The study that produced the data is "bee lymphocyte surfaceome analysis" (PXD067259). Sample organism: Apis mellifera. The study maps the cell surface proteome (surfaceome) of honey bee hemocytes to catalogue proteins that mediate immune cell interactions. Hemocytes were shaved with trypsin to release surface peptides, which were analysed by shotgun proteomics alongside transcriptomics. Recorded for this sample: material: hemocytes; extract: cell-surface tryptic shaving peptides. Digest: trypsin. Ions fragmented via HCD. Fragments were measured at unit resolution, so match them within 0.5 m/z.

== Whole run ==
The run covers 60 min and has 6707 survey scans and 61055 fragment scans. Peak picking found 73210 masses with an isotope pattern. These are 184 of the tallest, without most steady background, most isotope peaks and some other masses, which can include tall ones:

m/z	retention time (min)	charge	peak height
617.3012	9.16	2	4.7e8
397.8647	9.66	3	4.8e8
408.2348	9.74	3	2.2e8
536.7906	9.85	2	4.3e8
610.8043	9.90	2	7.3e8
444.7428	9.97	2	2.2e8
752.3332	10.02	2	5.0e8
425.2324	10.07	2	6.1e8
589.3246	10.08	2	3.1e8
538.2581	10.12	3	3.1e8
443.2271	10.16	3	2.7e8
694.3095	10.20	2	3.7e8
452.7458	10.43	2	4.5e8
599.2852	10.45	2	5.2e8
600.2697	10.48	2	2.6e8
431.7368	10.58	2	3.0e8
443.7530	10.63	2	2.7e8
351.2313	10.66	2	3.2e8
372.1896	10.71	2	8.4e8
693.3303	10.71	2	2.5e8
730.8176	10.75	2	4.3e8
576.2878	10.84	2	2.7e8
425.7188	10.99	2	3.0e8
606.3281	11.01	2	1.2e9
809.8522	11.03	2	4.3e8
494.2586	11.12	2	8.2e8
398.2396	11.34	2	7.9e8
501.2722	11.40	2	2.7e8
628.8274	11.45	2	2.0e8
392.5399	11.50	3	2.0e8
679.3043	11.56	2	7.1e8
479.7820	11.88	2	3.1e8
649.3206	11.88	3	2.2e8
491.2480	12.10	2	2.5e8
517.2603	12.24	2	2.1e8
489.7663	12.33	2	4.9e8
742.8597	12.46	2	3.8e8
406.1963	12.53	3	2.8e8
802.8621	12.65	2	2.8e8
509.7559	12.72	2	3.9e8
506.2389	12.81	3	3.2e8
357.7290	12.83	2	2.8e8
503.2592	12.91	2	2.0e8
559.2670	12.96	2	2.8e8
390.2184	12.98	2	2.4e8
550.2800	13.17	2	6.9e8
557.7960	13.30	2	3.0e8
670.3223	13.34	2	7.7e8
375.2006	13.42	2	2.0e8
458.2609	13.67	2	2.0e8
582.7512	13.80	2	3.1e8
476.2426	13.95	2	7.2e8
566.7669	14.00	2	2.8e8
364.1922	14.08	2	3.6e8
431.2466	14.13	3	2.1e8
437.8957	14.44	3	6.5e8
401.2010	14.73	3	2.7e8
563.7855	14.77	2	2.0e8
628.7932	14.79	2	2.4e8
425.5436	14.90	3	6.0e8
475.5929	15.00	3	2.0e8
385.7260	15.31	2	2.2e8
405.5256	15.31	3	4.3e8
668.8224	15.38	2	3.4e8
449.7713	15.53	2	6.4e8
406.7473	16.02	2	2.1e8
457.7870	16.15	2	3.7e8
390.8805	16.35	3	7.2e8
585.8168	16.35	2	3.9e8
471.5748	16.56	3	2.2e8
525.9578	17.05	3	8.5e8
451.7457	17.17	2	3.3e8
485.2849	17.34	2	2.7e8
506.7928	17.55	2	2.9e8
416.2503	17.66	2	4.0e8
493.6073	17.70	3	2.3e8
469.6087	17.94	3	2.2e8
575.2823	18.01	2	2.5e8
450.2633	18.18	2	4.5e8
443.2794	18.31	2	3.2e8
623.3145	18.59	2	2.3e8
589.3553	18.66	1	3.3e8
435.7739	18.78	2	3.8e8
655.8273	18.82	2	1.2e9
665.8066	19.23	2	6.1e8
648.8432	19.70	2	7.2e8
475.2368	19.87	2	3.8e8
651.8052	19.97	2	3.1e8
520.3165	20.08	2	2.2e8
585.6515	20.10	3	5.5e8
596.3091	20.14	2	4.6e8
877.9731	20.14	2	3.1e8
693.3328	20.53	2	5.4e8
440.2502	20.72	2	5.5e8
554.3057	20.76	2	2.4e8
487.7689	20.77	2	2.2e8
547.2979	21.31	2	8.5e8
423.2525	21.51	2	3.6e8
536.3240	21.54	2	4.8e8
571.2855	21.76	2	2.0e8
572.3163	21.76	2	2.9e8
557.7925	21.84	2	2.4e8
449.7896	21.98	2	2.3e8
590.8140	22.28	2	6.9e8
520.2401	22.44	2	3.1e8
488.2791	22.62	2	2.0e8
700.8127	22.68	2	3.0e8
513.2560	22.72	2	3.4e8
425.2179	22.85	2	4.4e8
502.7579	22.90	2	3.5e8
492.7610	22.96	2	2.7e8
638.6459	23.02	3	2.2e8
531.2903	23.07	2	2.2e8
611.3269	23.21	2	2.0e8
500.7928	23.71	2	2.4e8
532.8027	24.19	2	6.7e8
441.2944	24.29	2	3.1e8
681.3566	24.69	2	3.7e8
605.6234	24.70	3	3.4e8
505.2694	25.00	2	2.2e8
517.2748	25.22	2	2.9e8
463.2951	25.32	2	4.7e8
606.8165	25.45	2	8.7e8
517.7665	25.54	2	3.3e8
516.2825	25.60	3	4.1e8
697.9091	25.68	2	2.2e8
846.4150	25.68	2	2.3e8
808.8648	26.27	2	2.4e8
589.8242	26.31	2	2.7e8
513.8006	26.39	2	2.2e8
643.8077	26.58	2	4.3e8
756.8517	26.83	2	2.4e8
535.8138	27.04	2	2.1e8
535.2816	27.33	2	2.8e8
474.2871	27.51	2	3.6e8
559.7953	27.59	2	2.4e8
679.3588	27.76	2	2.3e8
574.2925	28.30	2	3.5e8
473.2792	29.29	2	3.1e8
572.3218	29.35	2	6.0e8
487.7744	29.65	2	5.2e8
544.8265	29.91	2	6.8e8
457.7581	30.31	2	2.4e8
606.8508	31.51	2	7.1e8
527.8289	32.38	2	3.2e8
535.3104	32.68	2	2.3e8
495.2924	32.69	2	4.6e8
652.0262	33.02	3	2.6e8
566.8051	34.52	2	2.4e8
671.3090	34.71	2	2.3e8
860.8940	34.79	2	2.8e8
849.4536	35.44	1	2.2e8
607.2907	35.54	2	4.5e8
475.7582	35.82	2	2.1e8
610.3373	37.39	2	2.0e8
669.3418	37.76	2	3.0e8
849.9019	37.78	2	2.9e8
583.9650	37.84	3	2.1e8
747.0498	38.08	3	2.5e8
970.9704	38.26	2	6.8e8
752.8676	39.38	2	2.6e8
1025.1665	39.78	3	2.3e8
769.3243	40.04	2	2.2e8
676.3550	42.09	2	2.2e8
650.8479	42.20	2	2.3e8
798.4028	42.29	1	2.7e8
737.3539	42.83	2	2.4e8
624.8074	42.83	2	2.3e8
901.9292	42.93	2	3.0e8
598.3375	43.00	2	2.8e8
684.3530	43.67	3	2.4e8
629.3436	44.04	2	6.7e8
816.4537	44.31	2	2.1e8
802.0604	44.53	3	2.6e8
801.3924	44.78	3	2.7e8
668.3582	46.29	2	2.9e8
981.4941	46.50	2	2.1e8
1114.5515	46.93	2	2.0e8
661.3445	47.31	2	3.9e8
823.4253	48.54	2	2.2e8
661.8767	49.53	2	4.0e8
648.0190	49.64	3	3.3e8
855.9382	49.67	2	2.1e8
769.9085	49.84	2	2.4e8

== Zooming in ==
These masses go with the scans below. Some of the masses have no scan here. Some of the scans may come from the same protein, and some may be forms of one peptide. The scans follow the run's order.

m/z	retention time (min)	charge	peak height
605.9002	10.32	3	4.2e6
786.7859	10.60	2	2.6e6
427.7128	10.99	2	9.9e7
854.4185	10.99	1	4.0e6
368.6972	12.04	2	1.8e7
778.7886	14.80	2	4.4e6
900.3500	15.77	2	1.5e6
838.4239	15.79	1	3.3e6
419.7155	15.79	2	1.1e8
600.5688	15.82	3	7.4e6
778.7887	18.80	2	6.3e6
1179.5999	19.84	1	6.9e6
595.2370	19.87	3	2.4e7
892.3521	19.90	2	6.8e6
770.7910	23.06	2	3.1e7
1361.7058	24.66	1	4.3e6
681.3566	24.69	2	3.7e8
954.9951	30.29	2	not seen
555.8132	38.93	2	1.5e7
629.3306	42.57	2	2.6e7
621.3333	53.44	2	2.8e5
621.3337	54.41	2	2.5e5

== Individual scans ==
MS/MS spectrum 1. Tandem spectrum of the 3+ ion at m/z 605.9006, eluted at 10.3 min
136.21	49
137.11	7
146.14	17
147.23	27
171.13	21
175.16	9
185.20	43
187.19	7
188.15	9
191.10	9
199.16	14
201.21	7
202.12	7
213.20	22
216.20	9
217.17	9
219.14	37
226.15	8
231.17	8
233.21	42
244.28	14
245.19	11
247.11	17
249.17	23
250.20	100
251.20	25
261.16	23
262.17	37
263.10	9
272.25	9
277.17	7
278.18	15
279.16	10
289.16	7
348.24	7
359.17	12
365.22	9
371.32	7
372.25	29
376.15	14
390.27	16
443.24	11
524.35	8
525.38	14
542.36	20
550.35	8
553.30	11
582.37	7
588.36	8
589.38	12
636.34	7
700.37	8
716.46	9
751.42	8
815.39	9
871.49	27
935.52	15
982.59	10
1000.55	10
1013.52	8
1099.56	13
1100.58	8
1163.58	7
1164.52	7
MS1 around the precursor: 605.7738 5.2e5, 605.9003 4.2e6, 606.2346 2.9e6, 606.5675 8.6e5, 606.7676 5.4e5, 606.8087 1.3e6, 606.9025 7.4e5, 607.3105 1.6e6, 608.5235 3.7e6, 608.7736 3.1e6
Assigned peaks: y1 +K at 147.23, y2 +D at 262.17, y3 +K at 390.27, y4 +Y at 553.30, y4++ at 277.17, y5 +M[Oxidation] at 700.37, y6 +D at 815.39, y9 +SNM[Oxidation] at 1163.58, y9++ at 582.37, b2 +NY at 278.18, b4 +DM at 524.35, y3-H2O at 372.25, b2-NH3 at 261.16, b3-NH3 at 376.15, b5-NH3 at 636.34, a2 at 250.20, a3 at 365.22, immonium Y at 136.21
ID: NYDMESNM[Oxidation]DM[Oxidation]YKDK (0.98)

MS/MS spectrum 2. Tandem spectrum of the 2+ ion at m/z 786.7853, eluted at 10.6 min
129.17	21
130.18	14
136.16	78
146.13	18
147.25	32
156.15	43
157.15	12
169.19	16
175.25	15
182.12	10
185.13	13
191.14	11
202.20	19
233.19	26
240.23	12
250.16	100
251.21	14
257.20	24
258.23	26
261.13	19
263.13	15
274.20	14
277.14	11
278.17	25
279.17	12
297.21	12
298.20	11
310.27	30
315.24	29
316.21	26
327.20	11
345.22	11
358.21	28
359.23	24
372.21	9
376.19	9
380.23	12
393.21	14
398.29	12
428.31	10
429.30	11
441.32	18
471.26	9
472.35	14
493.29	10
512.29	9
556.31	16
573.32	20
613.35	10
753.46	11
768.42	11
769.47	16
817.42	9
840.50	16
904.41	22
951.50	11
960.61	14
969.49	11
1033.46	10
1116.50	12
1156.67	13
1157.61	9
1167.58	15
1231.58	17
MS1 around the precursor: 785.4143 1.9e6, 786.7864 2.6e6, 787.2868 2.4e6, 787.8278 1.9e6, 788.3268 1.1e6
Against scan 1, the neutral mass is about 243.12 Da lighter. Shared peaks include that scan's b2 and y1. Moved by the same mass: scan 1's y4 to 310.27 (y2 here).
Assigned peaks: y1 +K at 147.25, y2 +Y at 310.27, y3 +M at 441.32, y4 +D at 556.31, y6 +NM[Oxidation] at 817.42, y7 +S at 904.41, y8 +E at 1033.46, b2 +NY at 278.17, b3 +D at 393.21, y1-H2O at 129.17, b2-NH3 at 261.13, b3-NH3 at 376.19, a2 at 250.16, a4 at 512.29, immonium Y at 136.16
ID: NYDM[Oxidation]ESNM[Oxidation]DMYK (0.98)

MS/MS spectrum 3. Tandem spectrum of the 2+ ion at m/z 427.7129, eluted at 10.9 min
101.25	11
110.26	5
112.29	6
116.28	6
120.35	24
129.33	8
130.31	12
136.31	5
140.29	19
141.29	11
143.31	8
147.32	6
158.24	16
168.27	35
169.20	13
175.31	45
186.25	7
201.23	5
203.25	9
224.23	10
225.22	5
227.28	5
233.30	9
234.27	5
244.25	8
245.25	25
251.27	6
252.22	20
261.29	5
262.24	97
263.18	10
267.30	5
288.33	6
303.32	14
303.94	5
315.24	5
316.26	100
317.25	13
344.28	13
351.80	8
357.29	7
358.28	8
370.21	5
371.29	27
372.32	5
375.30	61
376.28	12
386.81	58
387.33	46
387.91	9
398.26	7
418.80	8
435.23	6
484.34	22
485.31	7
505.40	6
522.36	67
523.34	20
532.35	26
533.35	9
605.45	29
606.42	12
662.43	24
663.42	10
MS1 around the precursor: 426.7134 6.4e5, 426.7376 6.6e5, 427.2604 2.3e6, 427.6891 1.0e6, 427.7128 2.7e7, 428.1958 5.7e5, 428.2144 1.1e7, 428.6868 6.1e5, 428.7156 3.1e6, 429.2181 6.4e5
Assigned peaks: y1 +R at 175.31, y2 +S at 262.24, y3 +L at 375.30, y4 +F at 522.36, b2 +QG at 186.25, y2-H2O at 244.25, y2-NH3 at 245.25, y3-H2O at 357.29, y3-NH3 at 358.28, y4-NH3 at 505.40, b2-H2O at 168.27, b3-H2O at 315.24, b3-NH3 at 316.26, b6-H2O at 662.43, a1 at 101.25, a2 or y1-NH3 at 158.24, precursor-H2O++ at 418.80, y3 iso1 at 376.28, y4 iso1 at 523.34, b6-H2O iso1 at 663.42
ID: QGM[Oxidation]FLSR (0.99)

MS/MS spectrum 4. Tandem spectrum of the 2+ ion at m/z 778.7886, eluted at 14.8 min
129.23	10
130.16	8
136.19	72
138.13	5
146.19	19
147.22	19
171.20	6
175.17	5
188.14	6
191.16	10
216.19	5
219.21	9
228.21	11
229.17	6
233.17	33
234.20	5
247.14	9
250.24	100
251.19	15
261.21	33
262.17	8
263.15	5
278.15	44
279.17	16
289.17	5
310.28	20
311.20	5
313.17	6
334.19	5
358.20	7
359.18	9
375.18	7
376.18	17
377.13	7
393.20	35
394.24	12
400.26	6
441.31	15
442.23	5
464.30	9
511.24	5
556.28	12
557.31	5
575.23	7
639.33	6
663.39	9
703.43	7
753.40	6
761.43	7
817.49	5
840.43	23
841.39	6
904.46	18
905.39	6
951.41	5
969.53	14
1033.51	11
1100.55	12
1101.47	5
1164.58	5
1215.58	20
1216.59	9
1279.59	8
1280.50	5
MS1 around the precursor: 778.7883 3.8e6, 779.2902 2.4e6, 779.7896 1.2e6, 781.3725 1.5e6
Against scan 2, the neutral mass is about 15.99 Da lighter. The peaks in common include that scan's b3, y1, y2, y3, y4, y6, y7 and y8.
Assigned peaks: y1 +K at 147.22, y2 +Y at 310.28, y3 +M at 441.31, y4 +D at 556.28, y5 +M[Oxidation] at 703.43, y6 +N at 817.49, y7 +S at 904.46, y8 +E at 1033.51, y9 +M at 1164.58, y10 +D at 1279.59, b2 +NY at 278.15, b3 +D at 393.20, y1-H2O at 129.23, y6-H2O++ at 400.26, b2-NH3 at 261.21, b3-H2O at 375.18, b3-NH3 at 376.18, a2 at 250.24, immonium Y at 136.19, b3 iso1 at 394.24, y3 iso1 at 442.23, y4 iso1 at 557.31, y7 iso1 at 905.39, y10 iso1 at 1280.50
ID: NYDMESNM[Oxidation]DMYK (0.98)

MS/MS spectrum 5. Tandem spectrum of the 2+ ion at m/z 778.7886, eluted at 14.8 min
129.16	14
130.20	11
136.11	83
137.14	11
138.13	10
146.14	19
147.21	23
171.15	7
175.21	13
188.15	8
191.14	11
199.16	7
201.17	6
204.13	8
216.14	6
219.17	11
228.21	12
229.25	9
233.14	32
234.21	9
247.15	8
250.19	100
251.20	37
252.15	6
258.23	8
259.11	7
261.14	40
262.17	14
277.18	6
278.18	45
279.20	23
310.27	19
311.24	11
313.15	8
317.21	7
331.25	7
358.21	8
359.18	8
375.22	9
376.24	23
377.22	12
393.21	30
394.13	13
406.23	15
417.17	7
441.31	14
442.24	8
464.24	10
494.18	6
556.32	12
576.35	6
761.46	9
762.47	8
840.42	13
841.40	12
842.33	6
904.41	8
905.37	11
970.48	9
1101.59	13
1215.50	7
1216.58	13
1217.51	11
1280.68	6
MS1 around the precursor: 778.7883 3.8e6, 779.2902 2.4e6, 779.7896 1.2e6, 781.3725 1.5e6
Same precursor as scan 4 and at about the same time. Recurring here: that scan's b2, b3, y1, y2, y3, y4 and y7.
Assigned peaks: y1 +K at 147.21, y2 +Y at 310.27, y3 +M at 441.31, y4 +D at 556.32, y7 +SNM[Oxidation] at 904.41, b2 +NY at 278.18, b3 +D at 393.21, y1-H2O at 129.16, b2-NH3 at 261.14, b3-H2O at 375.22, b3-NH3 at 376.24, a2 at 250.19, immonium Y at 136.11
ID: NYDMESNM[Oxidation]DMYK (0.90) or NYDM[Oxidation]ESNMDMYK (0.05)
Too few site-determining ions to place the modification firmly.

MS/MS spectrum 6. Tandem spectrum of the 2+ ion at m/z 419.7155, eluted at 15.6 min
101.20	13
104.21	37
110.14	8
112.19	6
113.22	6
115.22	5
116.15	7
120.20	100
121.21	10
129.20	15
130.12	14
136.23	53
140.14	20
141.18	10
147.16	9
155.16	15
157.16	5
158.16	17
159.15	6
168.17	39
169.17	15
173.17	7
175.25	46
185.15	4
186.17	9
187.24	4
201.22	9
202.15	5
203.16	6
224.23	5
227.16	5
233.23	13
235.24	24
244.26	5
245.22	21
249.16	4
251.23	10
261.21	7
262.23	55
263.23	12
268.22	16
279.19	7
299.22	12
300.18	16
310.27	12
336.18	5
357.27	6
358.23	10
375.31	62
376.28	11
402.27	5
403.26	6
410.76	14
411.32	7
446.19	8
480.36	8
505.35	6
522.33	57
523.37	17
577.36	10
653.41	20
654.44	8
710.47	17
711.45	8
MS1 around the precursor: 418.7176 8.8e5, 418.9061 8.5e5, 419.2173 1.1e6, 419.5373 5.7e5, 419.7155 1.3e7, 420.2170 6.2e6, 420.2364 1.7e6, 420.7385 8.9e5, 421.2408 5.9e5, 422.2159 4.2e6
Compared with scan 3, this peptide measures about 15.99 Da lighter. Recurring here: scan 3's b2, y1, y2, y3 and y4.
Assigned peaks: y1 +R at 175.25, y2 +S at 262.23, y3 +L at 375.31, y4 +F at 522.33, y5 +M at 653.41, y6 +G at 710.47, b2 +QG at 186.17, b5 +MFL at 577.36, y1-H2O at 157.16, y2-H2O at 244.26, y2-NH3 at 245.22, y3-H2O at 357.27, y3-NH3 at 358.23, y4-NH3 at 505.35, b2-H2O at 168.17, b3-H2O at 299.22, b3-NH3 at 300.18, b4-H2O at 446.19, a1 at 101.20, a2 or y1-NH3 at 158.16, precursor-H2O++ at 410.76, immonium M at 104.21, immonium F at 120.20, y3 iso1 at 376.28, y4 iso1 at 523.37, y5 iso1 at 654.44, y6 iso1 at 711.45
ID: QGMFLSR (0.99)

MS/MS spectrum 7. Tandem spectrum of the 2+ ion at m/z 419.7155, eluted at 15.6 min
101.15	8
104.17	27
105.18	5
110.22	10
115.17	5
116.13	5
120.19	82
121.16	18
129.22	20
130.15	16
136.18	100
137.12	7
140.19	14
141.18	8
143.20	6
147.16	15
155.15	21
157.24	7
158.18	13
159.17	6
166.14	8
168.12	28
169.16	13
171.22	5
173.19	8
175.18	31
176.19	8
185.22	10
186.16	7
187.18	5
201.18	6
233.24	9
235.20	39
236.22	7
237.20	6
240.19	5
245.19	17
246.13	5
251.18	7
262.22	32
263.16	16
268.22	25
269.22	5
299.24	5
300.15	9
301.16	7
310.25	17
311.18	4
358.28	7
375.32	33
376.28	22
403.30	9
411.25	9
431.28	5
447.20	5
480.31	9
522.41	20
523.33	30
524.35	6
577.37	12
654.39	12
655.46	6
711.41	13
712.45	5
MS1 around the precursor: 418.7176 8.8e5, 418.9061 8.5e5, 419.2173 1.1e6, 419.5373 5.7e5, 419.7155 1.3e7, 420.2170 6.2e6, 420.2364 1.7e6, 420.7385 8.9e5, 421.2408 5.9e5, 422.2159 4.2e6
Same precursor as scan 6 and at about the same time. Shared peaks include scan 6's b2, b5, y1, y2, y3 and y4.
Assigned peaks: y1 +R at 175.18, y2 +S at 262.22, y3 +L at 375.32, y4 +F at 522.41, b2 +QG at 186.16, b5 +MFL at 577.37, y1-H2O at 157.24, y2-NH3 at 245.19, y3-NH3 at 358.28, b2-H2O at 168.12, b3-H2O at 299.24, b3-NH3 at 300.15, b4-NH3 at 447.20, a1 at 101.15, a2 or y1-NH3 at 158.18, immonium M at 104.17, immonium F at 120.19
ID: QGMFLSR (0.99)

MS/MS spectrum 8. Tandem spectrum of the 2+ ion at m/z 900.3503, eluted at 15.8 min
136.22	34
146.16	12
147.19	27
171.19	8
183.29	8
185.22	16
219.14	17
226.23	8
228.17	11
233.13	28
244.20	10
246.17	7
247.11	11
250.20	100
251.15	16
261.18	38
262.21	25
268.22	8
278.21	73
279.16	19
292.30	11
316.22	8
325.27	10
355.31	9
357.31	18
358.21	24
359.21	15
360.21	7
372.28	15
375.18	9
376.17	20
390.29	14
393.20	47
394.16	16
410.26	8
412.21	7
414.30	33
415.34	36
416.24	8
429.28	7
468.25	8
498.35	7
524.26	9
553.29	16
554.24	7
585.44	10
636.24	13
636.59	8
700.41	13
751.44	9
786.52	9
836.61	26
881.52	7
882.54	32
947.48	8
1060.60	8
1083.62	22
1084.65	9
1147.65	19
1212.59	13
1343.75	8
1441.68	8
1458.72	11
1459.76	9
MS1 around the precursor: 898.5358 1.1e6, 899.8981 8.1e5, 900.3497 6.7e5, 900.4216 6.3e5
Against scan 1, this peptide measures about 15.99 Da lighter. The peaks in common include scan 1's b2, b4, y1, y2, y3, y4 and y5. Moved by the same mass: scan 1's y9 to 1147.65.
Assigned peaks: y1 +K at 147.19, y2 +D at 262.21, y3 +K at 390.29, y4 +Y at 553.29, y5 +M[Oxidation] at 700.41, y8 +NMD at 1060.60, y9 +S at 1147.65, b2 +NY at 278.21, b3 +D at 393.20, b4 +M at 524.26, y2-H2O at 244.20, y3-H2O at 372.28, b2-NH3 at 261.18, b3-H2O at 375.18, b3-NH3 at 376.17, b5-NH3 at 636.24, a2 at 250.20, immonium Y at 136.22, b3 iso1 at 394.16, y4 iso1 at 554.24
ID: NYDMESNMDM[Oxidation]YKDK (0.90) or NYDMESNM[Oxidation]DMYKDK (0.05)
Too few site-determining ions to place the modification firmly.

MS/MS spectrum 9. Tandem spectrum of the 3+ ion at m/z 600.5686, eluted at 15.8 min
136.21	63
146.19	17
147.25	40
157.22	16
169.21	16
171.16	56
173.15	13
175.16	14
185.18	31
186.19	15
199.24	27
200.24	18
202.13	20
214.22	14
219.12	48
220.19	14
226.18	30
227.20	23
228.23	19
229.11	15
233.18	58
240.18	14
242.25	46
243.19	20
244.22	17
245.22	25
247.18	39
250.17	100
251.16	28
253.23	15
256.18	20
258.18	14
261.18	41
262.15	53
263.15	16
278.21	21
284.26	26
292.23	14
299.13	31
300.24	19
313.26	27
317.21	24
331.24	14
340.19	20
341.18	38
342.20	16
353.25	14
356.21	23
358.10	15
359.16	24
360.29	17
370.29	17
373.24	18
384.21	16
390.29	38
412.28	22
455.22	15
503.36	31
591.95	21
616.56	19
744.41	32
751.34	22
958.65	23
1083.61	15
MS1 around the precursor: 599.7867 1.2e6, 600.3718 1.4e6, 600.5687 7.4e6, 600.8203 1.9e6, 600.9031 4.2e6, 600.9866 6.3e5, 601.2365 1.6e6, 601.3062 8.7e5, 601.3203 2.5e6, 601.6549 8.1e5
Assigned peaks: y1 +K at 147.25, y2 +D at 262.15, y3 +K at 390.29, b2 +NY at 278.21, y2-NH3 at 245.22, y3-NH3 at 373.24, a2 at 250.17, immonium Y at 136.21
ID: NYDMESNM[Oxidation]DMYKDK (0.35) or NYDM[Oxidation]ESNMDMYKDK (0.25) or NYDMESNMDM[Oxidation]YKDK (0.25)
Too few site-determining ions to place the modification firmly.

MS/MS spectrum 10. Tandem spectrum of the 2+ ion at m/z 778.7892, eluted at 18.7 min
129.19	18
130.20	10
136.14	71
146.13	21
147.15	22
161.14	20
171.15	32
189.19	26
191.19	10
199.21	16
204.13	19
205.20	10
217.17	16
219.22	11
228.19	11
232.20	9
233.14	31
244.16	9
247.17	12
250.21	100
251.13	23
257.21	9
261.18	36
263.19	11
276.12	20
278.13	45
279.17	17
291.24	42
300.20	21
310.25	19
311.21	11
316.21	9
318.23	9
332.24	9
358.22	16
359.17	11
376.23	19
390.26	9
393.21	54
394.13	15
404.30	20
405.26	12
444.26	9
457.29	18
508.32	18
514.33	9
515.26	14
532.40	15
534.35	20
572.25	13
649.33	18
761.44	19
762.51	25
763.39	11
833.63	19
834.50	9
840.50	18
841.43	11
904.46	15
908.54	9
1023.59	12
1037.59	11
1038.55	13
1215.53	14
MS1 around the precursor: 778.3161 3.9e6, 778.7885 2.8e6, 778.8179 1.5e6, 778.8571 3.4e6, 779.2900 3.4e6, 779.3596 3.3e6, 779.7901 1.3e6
The same precursor as scan 4, but 4 min later. A modification may sit on another residue here, which would move the fragments between the two sites. Shared peaks include scan 4's b2, b3, y1, y2 and y7.
Assigned peaks: y1 +K at 147.15, y2 +Y at 310.25, y3 +M[Oxidation] at 457.29, y4 +D at 572.25, y7 +SNM at 904.46, b2 +NY at 278.13, b3 +D at 393.21, y1-H2O at 129.19, b2-NH3 at 261.18, b3-NH3 at 376.23, a2 at 250.21, immonium Y at 136.14, b3 iso1 at 394.13
ID: NYDMESNMDM[Oxidation]YK (0.98)

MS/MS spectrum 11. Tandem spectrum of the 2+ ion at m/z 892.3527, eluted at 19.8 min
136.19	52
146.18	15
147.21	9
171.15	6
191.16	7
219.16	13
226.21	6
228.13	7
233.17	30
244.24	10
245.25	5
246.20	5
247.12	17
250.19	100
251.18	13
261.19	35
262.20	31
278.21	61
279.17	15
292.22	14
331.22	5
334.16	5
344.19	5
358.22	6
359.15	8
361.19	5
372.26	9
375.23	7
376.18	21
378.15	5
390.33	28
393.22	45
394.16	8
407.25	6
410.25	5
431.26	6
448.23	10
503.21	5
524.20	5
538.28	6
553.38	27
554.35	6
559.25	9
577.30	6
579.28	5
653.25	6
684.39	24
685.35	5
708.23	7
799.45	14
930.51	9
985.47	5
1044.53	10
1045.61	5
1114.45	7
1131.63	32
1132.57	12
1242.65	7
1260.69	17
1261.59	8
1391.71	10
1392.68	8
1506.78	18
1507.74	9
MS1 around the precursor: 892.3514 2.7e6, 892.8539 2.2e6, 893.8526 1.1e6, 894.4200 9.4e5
Compared with scan 8, this peptide measures about 16.00 Da lighter. Recurring here: scan 8's b2, b3, b4, y1, y3 and y4. Shifted by that mass: that scan's y5 to 684.39, y8 to 1044.53, y9 to 1131.63.
Assigned peaks: y1 +K at 147.21, y3 +KD at 390.33, y4 +Y at 553.38, y5 +M at 684.39, y6 +D at 799.45, y7 +M at 930.51, y8 +N at 1044.53, y9 +S at 1131.63, y10 +E at 1260.69, y11 +M at 1391.71, y12 +D at 1506.78, b2 +NY at 278.21, b3 +D at 393.22, b4 +M at 524.20, b5 +E at 653.25, b8 +SNM at 985.47, y2-H2O at 244.24, y3-H2O at 372.26, y9-NH3 at 1114.45, y10-H2O at 1242.65, b2-NH3 at 261.19, b3-H2O at 375.23, b3-NH3 at 376.18, a2 at 250.19, immonium Y at 136.19, b3 iso1 at 394.16, y4 iso1 at 554.35, y5 iso1 at 685.35, y8 iso1 at 1045.61, y9 iso1 at 1132.57, y10 iso1 at 1261.59, y11 iso1 at 1392.68, y12 iso1 at 1507.74
ID: NYDMESNMDMYKDK (0.99)

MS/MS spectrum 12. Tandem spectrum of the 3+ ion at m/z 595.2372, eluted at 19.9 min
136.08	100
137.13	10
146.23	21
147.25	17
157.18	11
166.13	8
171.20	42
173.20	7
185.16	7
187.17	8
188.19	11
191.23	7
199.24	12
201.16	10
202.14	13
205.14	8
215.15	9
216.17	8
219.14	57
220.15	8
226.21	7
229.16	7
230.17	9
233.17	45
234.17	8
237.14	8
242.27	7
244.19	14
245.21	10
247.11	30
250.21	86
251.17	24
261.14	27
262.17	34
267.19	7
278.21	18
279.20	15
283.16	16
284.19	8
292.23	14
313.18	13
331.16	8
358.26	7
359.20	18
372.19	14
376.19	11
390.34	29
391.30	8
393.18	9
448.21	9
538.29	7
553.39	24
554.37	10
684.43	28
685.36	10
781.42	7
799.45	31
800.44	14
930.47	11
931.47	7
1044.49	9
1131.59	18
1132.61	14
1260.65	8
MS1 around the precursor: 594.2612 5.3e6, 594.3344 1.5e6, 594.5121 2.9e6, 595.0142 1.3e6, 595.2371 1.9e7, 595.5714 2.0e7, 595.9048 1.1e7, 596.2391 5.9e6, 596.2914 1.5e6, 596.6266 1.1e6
Same neutral mass as scan 11, in a different charge state and at about the same time. Shared peaks include scan 11's y3, y4, y5, y6, y7, y8, y9 and y10.
Assigned peaks: y2 +DK at 262.17, y3 +K at 390.34, y4 +Y at 553.39, y5 +M at 684.43, y6 +D at 799.45, y7 +M at 930.47, y8 +N at 1044.49, y9 +S at 1131.59, y10 +E at 1260.65, b2 +NY at 278.21, b3 +D at 393.18, y2-H2O at 244.19, y6-H2O at 781.42, b2-NH3 at 261.14, b3-NH3 at 376.19, a2 at 250.21, immonium Y at 136.08, y3 iso1 at 391.30, y4 iso1 at 554.37, y5 iso1 at 685.36, y6 iso1 at 800.44, y7 iso1 at 931.47, y9 iso1 at 1132.61
ID: NYDMESNMDMYKDK (0.99)

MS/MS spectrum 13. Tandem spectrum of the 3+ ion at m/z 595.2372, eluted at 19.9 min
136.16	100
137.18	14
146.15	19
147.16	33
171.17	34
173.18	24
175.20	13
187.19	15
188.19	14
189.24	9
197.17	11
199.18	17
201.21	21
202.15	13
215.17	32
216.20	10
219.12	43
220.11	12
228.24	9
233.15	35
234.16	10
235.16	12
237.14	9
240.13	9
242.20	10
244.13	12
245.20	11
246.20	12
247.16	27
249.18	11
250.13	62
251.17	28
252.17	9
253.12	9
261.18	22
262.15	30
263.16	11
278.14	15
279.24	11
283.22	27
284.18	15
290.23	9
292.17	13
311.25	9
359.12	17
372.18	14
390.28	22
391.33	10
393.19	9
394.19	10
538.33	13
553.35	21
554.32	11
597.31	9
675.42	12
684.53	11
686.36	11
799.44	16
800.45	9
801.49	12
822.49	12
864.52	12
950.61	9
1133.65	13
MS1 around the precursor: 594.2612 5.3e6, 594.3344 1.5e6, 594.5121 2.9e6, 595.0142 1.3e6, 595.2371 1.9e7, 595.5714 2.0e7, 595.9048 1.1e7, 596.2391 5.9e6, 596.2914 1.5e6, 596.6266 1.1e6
Same precursor as scan 12 and at about the same time. Shared peaks include scan 12's b2, b3, y2, y3, y4, y5 and y6.
Assigned peaks: y1 +K at 147.16, y2 +D at 262.15, y3 +K at 390.28, y4 +Y at 553.35, y5 +M at 684.53, y6 +D at 799.44, b2 +NY at 278.14, b3 +D at 393.19, y2-H2O at 244.13, a2 at 250.13, immonium Y at 136.16, y6 iso1 at 800.45
ID: NYDMESNMDMYKDK (0.99)

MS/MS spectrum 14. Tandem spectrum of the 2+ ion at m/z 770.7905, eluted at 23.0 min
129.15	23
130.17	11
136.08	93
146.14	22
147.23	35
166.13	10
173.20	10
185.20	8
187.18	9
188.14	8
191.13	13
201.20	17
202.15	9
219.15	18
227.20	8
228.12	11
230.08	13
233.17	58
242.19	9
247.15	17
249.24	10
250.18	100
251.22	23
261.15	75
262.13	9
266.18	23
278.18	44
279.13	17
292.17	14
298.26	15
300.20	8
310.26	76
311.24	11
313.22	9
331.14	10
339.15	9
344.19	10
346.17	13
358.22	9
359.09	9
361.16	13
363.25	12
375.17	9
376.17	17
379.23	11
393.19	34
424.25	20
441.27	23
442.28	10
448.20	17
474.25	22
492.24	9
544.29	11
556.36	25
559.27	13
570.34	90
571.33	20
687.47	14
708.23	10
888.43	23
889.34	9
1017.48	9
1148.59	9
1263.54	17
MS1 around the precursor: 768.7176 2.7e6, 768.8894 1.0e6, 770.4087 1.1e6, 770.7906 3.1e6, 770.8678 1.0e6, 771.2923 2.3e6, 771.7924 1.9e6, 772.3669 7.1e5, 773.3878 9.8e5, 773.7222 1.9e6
Compared with scan 4, the neutral mass is about 16.00 Da lighter. Shared peaks include that scan's b2, b3, y1, y2, y3 and y4. Moved by the same mass: scan 4's y5 to 687.47, y7 to 888.43, y8 to 1017.48, y9 to 1148.59, y10 to 1263.54.
Assigned peaks: y1 +K at 147.23, y2 +Y at 310.26, y3 +M at 441.27, y4 +D at 556.36, y5 +M at 687.47, y7 +SN at 888.43, y8 +E at 1017.48, y9 +M at 1148.59, y10 +D at 1263.54, b2 +NY at 278.18, b3 +D at 393.19, y1-H2O at 129.15, y2-H2O at 292.17, y3-NH3 at 424.25, b2-NH3 at 261.15, b3-H2O at 375.17, b3-NH3 at 376.17, a2 at 250.18, immonium Y at 136.08, y7 iso1 at 889.34
ID: NYDMESNMDMYK (0.99)

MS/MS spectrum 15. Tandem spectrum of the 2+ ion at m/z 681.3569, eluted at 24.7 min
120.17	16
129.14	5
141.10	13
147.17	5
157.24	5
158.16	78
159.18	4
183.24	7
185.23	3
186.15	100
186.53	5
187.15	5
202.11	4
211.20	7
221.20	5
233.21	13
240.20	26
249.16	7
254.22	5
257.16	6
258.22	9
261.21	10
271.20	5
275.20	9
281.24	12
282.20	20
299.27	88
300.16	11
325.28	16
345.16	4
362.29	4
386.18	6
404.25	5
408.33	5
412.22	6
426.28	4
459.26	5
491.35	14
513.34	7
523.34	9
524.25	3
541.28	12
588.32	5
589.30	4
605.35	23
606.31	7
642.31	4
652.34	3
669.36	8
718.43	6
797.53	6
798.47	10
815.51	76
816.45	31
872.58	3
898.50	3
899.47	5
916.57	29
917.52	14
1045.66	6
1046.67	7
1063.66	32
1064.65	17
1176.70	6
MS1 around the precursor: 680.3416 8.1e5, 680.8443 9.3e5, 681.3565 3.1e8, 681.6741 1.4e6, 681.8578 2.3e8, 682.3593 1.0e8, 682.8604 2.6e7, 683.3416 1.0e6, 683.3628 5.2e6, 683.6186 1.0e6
Assigned peaks: y1 +K at 147.17, y2 +Q at 275.20, y3 +E at 404.25, y4 +S at 491.35, y5 +N at 605.35, y6 +L at 718.43, y7 +P at 815.51, y7++ at 408.33, y8 +T at 916.57, y9 +F at 1063.66, y10 +I at 1176.70, b2 +NA at 186.15, b3 +I at 299.27, y1-H2O at 129.14, y2-H2O at 257.16, y2-NH3 at 258.22, y5-NH3 at 588.32, y7-H2O at 797.53, y7-NH3 at 798.47, y8-H2O at 898.50, y8-NH3 at 899.47, y9-H2O at 1045.66, y9-NH3 at 1046.67, y9-H2O++ at 523.34, b3-H2O at 281.24, b3-NH3 at 282.20, a2 at 158.16, a3 at 271.20, immonium F at 120.17, y5 iso1 at 606.31, y7 iso1 at 816.45, y8 iso1 at 917.52, y9 iso1 at 1064.65
ID: NAIFTPLNSEQK (0.99)

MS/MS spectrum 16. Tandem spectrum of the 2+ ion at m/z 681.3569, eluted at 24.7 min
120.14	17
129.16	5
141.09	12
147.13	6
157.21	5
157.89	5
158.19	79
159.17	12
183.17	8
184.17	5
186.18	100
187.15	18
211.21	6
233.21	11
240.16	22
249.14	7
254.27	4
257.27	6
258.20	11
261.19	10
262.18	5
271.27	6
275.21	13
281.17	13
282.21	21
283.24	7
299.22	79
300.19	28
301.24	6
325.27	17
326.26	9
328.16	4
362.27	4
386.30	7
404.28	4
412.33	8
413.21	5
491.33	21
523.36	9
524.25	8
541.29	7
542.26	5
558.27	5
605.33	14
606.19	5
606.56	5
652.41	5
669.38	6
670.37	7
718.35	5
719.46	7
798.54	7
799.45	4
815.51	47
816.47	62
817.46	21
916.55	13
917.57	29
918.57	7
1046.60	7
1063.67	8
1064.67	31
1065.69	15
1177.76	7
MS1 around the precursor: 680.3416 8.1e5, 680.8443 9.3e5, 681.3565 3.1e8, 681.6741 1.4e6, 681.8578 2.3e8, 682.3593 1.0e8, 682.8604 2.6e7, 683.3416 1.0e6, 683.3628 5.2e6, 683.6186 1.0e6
The same precursor as scan 15 and at about the same time. Shared peaks include scan 15's y2, y3, y4, y5, y6, y7, y8 and y9.
Assigned peaks: y1 +K at 147.13, y2 +Q at 275.21, y3 +E at 404.28, y4 +S at 491.33, y5 +N at 605.33, y6 +L at 718.35, y7 +P at 815.51, y8 +T at 916.55, y9 +F at 1063.67, b2 +NA at 186.18, b3 +I at 299.22, y1-H2O at 129.16, y2-H2O at 257.27, y2-NH3 at 258.20, y3-H2O at 386.30, y7-NH3 at 798.54, y9-NH3 at 1046.60, y9-H2O++ at 523.36, b3-H2O at 281.17, b3-NH3 at 282.21, a2 at 158.19, a3 at 271.27, immonium F at 120.14, y5 iso1 at 606.19, y7-NH3 iso1 at 799.45
ID: NAIFTPLNSEQK (0.99)

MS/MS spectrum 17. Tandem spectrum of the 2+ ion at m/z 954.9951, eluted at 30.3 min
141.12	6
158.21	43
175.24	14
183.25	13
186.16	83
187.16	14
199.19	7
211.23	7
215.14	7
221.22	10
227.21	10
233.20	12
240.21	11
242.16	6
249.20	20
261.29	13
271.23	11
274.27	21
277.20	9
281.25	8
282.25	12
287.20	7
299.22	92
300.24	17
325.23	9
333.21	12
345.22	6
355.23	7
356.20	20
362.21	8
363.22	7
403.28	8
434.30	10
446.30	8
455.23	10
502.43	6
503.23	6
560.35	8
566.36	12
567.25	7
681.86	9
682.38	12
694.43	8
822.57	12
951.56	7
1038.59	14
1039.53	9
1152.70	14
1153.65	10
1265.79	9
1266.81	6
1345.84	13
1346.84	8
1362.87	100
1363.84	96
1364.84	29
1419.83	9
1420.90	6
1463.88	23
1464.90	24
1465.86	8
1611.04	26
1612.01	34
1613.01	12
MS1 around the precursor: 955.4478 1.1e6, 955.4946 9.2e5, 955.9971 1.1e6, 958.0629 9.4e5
Against scan 15, this peptide measures about 547.28 Da heavier. The peaks in common include that scan's b2 and b3. Shifted by that mass: that scan's y1 to 694.43 (y5 here), y2 to 822.57 (y6 here), y3 to 951.56 (y7 here), y4 to 1038.59 (y8 here), y5 to 1152.70 (y9 here).
Assigned peaks: y1 +R at 175.24, y2 +V at 274.27, y3 +E at 403.28, y4 +Y at 566.36, y5 +K at 694.43, y6 +Q at 822.57, y7 +E at 951.56, y8 +S at 1038.59, y9 +N at 1152.70, y10 +L at 1265.79, y11 +P at 1362.87, y12 +T at 1463.88, y13 +F at 1611.04, b2 +NA at 186.16, b3 +I at 299.22, b4 +F at 446.30, y11-NH3 at 1345.84, b3-H2O at 281.25, b3-NH3 at 282.25, a2 at 158.21, a3 at 271.23, y8 iso1 at 1039.53, y9 iso1 at 1153.65, y10 iso1 at 1266.81, y11-NH3 iso1 at 1346.84, y11 iso1 at 1363.84, y12 iso1 at 1464.90
ID: NAIFTPLNSEQKYEVR (0.99)

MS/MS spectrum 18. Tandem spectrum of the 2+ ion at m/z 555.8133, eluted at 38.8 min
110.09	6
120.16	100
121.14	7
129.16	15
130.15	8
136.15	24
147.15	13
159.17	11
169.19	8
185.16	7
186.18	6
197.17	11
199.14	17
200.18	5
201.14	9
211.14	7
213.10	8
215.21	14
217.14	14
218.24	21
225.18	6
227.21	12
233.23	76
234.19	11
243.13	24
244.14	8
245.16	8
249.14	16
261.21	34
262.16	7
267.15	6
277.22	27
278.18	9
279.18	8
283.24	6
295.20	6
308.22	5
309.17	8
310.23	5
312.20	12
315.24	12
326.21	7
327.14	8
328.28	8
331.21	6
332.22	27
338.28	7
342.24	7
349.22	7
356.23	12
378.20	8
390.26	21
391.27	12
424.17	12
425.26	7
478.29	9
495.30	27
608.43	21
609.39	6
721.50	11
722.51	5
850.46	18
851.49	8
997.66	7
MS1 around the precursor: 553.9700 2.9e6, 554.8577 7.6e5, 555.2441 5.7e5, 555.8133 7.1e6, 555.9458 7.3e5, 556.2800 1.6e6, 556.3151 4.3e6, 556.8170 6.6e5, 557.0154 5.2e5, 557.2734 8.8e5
Assigned peaks: y1 +K at 147.15, y2 +A at 218.24, y3 +N at 332.22, y4 +Y at 495.30, y5 +L at 608.43, y6 +L at 721.50, y7 +E at 850.46, y8 +F at 997.66, b2 +LF at 261.21, b3 +E at 390.26, y1-H2O at 129.16, y2-NH3 at 201.14, y3-NH3 at 315.24, y4-NH3 at 478.29, b2-H2O at 243.13, a2 at 233.23, immonium F at 120.16, immonium Y at 136.15, y5 iso1 at 609.39, y6 iso1 at 722.51, y7 iso1 at 851.49
ID: LFELLYNAK (0.99)

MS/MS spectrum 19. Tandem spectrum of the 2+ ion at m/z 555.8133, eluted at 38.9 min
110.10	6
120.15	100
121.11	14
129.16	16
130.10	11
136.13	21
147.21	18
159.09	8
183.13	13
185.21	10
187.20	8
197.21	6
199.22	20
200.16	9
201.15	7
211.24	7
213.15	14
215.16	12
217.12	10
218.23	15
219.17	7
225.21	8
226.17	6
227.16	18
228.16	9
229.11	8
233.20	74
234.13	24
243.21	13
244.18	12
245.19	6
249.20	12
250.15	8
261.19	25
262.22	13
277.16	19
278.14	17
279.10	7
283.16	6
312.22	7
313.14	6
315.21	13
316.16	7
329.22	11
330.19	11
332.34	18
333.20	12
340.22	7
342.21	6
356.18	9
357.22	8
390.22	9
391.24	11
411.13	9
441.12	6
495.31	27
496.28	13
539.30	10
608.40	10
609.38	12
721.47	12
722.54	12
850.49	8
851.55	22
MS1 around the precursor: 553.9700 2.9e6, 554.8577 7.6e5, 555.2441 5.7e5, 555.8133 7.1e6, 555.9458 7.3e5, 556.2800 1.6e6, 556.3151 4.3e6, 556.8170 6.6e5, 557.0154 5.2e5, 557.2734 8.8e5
The same precursor as scan 18 and at about the same time. Shared peaks include that scan's b3, y1, y2, y3, y4, y5, y6 and y7.
Assigned peaks: y1 +K at 147.21, y2 +A at 218.23, y3 +N at 332.34, y4 +Y at 495.31, y5 +L at 608.40, y6 +L at 721.47, y7 +E at 850.49, b2 +LF at 261.19, b3 +E at 390.22, y1-H2O at 129.16, y3-NH3 at 315.21, b2-H2O at 243.21, a2 at 233.20, immonium F at 120.15, immonium Y at 136.13
ID: LFELLYNAK (0.99)

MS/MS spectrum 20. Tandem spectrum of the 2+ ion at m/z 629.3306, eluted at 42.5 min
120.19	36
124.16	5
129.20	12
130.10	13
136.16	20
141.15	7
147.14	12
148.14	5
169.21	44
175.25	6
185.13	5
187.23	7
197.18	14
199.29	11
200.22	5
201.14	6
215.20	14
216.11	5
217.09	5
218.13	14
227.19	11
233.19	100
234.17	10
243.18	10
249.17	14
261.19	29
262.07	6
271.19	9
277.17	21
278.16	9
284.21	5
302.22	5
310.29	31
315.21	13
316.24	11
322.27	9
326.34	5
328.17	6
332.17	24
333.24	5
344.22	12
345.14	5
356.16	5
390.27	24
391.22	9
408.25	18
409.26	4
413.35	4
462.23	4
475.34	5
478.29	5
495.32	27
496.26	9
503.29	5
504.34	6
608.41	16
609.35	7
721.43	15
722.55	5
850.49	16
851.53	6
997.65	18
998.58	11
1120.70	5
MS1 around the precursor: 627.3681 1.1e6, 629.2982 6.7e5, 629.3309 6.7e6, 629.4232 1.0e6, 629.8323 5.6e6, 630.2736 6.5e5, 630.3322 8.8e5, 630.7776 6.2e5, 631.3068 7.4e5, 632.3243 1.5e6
Compared with scan 18, the neutral mass is about 147.03 Da heavier. Shared peaks include that scan's y1, y2, y3, y4, y5, y6, y7 and y8. Moved by the same mass: that scan's b2 to 408.25 (b3 here).
Assigned peaks: y1 +K at 147.14, y2 +A at 218.13, y3 +N at 332.17, y4 +Y at 495.32, y5 +L at 608.41, y6 +L at 721.43, y7 +E at 850.49, y8 +F at 997.65, b2 +M[Oxidation]L at 261.19, b3 +F at 408.25, y1-H2O at 129.20, y1-NH3 at 130.10, y2-NH3 at 201.14, y3-NH3 at 315.21, y4-NH3 at 478.29, b2-H2O at 243.18, b3-H2O at 390.27, a2 at 233.19, immonium F at 120.19, immonium Y at 136.16, b3 iso1 at 409.26, y4 iso1 at 496.26, y5 iso1 at 609.35, y6 iso1 at 722.55, y7 iso1 at 851.53, y8 iso1 at 998.58
ID: M[Oxidation]LFELLYNAK (0.99)

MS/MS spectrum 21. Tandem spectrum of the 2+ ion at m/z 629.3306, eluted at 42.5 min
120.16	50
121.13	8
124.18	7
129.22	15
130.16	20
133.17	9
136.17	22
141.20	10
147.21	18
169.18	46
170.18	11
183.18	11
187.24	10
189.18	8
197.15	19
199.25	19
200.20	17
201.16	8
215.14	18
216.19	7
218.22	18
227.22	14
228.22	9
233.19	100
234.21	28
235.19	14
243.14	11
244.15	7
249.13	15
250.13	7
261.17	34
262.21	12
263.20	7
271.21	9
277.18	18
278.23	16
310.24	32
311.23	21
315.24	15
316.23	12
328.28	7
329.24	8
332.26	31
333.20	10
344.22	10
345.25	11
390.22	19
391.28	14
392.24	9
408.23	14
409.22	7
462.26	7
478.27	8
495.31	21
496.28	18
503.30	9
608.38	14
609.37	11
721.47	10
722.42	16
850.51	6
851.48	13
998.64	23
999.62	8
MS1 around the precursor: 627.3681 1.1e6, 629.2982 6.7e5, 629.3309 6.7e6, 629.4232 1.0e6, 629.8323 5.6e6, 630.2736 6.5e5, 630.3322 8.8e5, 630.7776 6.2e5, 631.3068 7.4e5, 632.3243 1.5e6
Same precursor as scan 20 and at about the same time. Shared peaks include scan 20's b3, y1, y2, y3, y4, y5, y6 and y7.
Assigned peaks: y1 +K at 147.21, y2 +A at 218.22, y3 +N at 332.26, y4 +Y at 495.31, y5 +L at 608.38, y6 +L at 721.47, y7 +E at 850.51, b2 +M[Oxidation]L at 261.17, b3 +F at 408.23, y1-H2O at 129.22, y1-NH3 at 130.16, y3-NH3 at 315.24, y4-NH3 at 478.27, b2-H2O at 243.14, b3-H2O at 390.22, a2 at 233.19, immonium F at 120.16, immonium Y at 136.17
ID: M[Oxidation]LFELLYNAK (0.99)

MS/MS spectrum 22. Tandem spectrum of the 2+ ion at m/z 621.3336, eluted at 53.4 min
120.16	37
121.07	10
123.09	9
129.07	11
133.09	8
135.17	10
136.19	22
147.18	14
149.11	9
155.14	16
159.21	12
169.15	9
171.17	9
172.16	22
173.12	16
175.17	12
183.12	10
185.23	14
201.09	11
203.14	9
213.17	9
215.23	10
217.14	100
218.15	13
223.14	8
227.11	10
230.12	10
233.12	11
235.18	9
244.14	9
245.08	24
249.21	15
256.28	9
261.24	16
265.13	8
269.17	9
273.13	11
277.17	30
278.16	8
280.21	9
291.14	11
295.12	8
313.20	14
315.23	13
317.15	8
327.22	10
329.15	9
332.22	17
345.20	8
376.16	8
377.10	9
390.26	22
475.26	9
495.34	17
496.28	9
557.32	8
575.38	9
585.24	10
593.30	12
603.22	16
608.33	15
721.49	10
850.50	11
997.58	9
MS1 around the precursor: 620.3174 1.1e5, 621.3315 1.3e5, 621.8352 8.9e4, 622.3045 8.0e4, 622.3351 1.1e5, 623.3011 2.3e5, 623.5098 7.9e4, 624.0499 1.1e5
Against scan 20, the neutral mass is about 15.99 Da lighter. The peaks in common include scan 20's y1, y2, y3, y4, y5, y6, y7 and y8. Moved by the same mass: scan 20's b2 to 245.08.
Assigned peaks: y1 +K at 147.18, y2 +A at 218.15, y3 +N at 332.22, y4 +Y at 495.34, y5 +L at 608.33, y6 +L at 721.49, y7 +E at 850.50, y8 +F at 997.58, b2 +ML at 245.08, y1-H2O at 129.07, y2-NH3 at 201.09, y3-NH3 at 315.23, b2-H2O at 227.11, a2 at 217.14, immonium F at 120.16, immonium Y at 136.19
ID: MLFELLYNAK (0.99)

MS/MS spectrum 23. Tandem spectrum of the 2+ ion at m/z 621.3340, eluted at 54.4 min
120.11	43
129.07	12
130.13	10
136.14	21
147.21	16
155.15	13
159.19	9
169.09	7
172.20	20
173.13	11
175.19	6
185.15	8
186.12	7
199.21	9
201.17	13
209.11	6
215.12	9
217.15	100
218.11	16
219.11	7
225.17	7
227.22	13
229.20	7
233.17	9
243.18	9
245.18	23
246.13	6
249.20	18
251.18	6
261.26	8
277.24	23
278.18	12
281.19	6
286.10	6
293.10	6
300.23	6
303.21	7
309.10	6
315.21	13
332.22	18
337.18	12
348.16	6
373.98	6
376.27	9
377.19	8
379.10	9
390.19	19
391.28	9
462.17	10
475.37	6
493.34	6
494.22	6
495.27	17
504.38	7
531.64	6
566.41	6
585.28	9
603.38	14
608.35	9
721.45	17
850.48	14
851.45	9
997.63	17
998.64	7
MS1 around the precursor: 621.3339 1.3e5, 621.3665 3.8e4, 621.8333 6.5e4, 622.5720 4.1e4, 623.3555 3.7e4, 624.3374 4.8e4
The same precursor as scan 22. The peaks in common include that scan's b2, y1, y3, y4, y5, y6, y7 and y8.
Assigned peaks: y1 +K at 147.21, y3 +NA at 332.22, y4 +Y at 495.27, y5 +L at 608.35, y6 +L at 721.45, y7 +E at 850.48, y8 +F at 997.63, b2 +ML at 245.18, y1-H2O at 129.07, y2-NH3 at 201.17, y3-NH3 at 315.21, b2-H2O at 227.22, a2 at 217.15, a4 at 493.34, immonium F at 120.11, immonium Y at 136.14, y7 iso1 at 851.45, y8 iso1 at 998.64
ID: MLFELLYNAK (0.99)

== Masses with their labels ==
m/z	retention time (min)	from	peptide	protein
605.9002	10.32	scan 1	NYDMESNM[Oxidation]DM[Oxidation]YKDK	Hex70c
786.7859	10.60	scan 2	NYDM[Oxidation]ESNM[Oxidation]DMYK	Hex70c
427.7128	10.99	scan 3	QGM[Oxidation]FLSR	Hex70c
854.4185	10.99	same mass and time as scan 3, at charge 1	QGM[Oxidation]FLSR	Hex70c
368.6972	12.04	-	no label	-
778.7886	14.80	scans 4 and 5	NYDMESNM[Oxidation]DMYK	Hex70c
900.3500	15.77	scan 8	NYDMESNMDM[Oxidation]YKDK (site uncertain)	Hex70c
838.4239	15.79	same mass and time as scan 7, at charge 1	QGMFLSR	Hex70c
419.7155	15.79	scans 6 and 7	QGMFLSR	Hex70c
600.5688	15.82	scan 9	NYDMESNM[Oxidation]DMYKDK (site uncertain)	Hex70c
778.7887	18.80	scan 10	NYDMESNMDM[Oxidation]YK	Hex70c
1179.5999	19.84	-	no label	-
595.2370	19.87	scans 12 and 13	NYDMESNMDMYKDK	Hex70c
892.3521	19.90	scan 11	NYDMESNMDMYKDK	Hex70c
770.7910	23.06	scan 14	NYDMESNMDMYK	Hex70c
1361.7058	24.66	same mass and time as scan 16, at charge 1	NAIFTPLNSEQK	Hex70c
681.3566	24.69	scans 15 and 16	NAIFTPLNSEQK	Hex70c
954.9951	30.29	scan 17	NAIFTPLNSEQKYEVR	Hex70c
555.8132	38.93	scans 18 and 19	LFELLYNAK	Hex70c
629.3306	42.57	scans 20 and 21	M[Oxidation]LFELLYNAK	Hex70c
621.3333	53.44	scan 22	MLFELLYNAK	Hex70c
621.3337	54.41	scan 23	MLFELLYNAK	Hex70c

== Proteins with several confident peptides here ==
- Scans 1, 2, 3, 4, 5, 6, 7, 8, 9, 10, 11, 12, 13, 14, 15, 16, 17, 18, 19, 20, 21, 22 and 23: 7 peptides of Hexamerin 70c (Hex70c, A0A8U1C2Y4). These scans cover residues 62-75 and 87-119 of its 686 residues.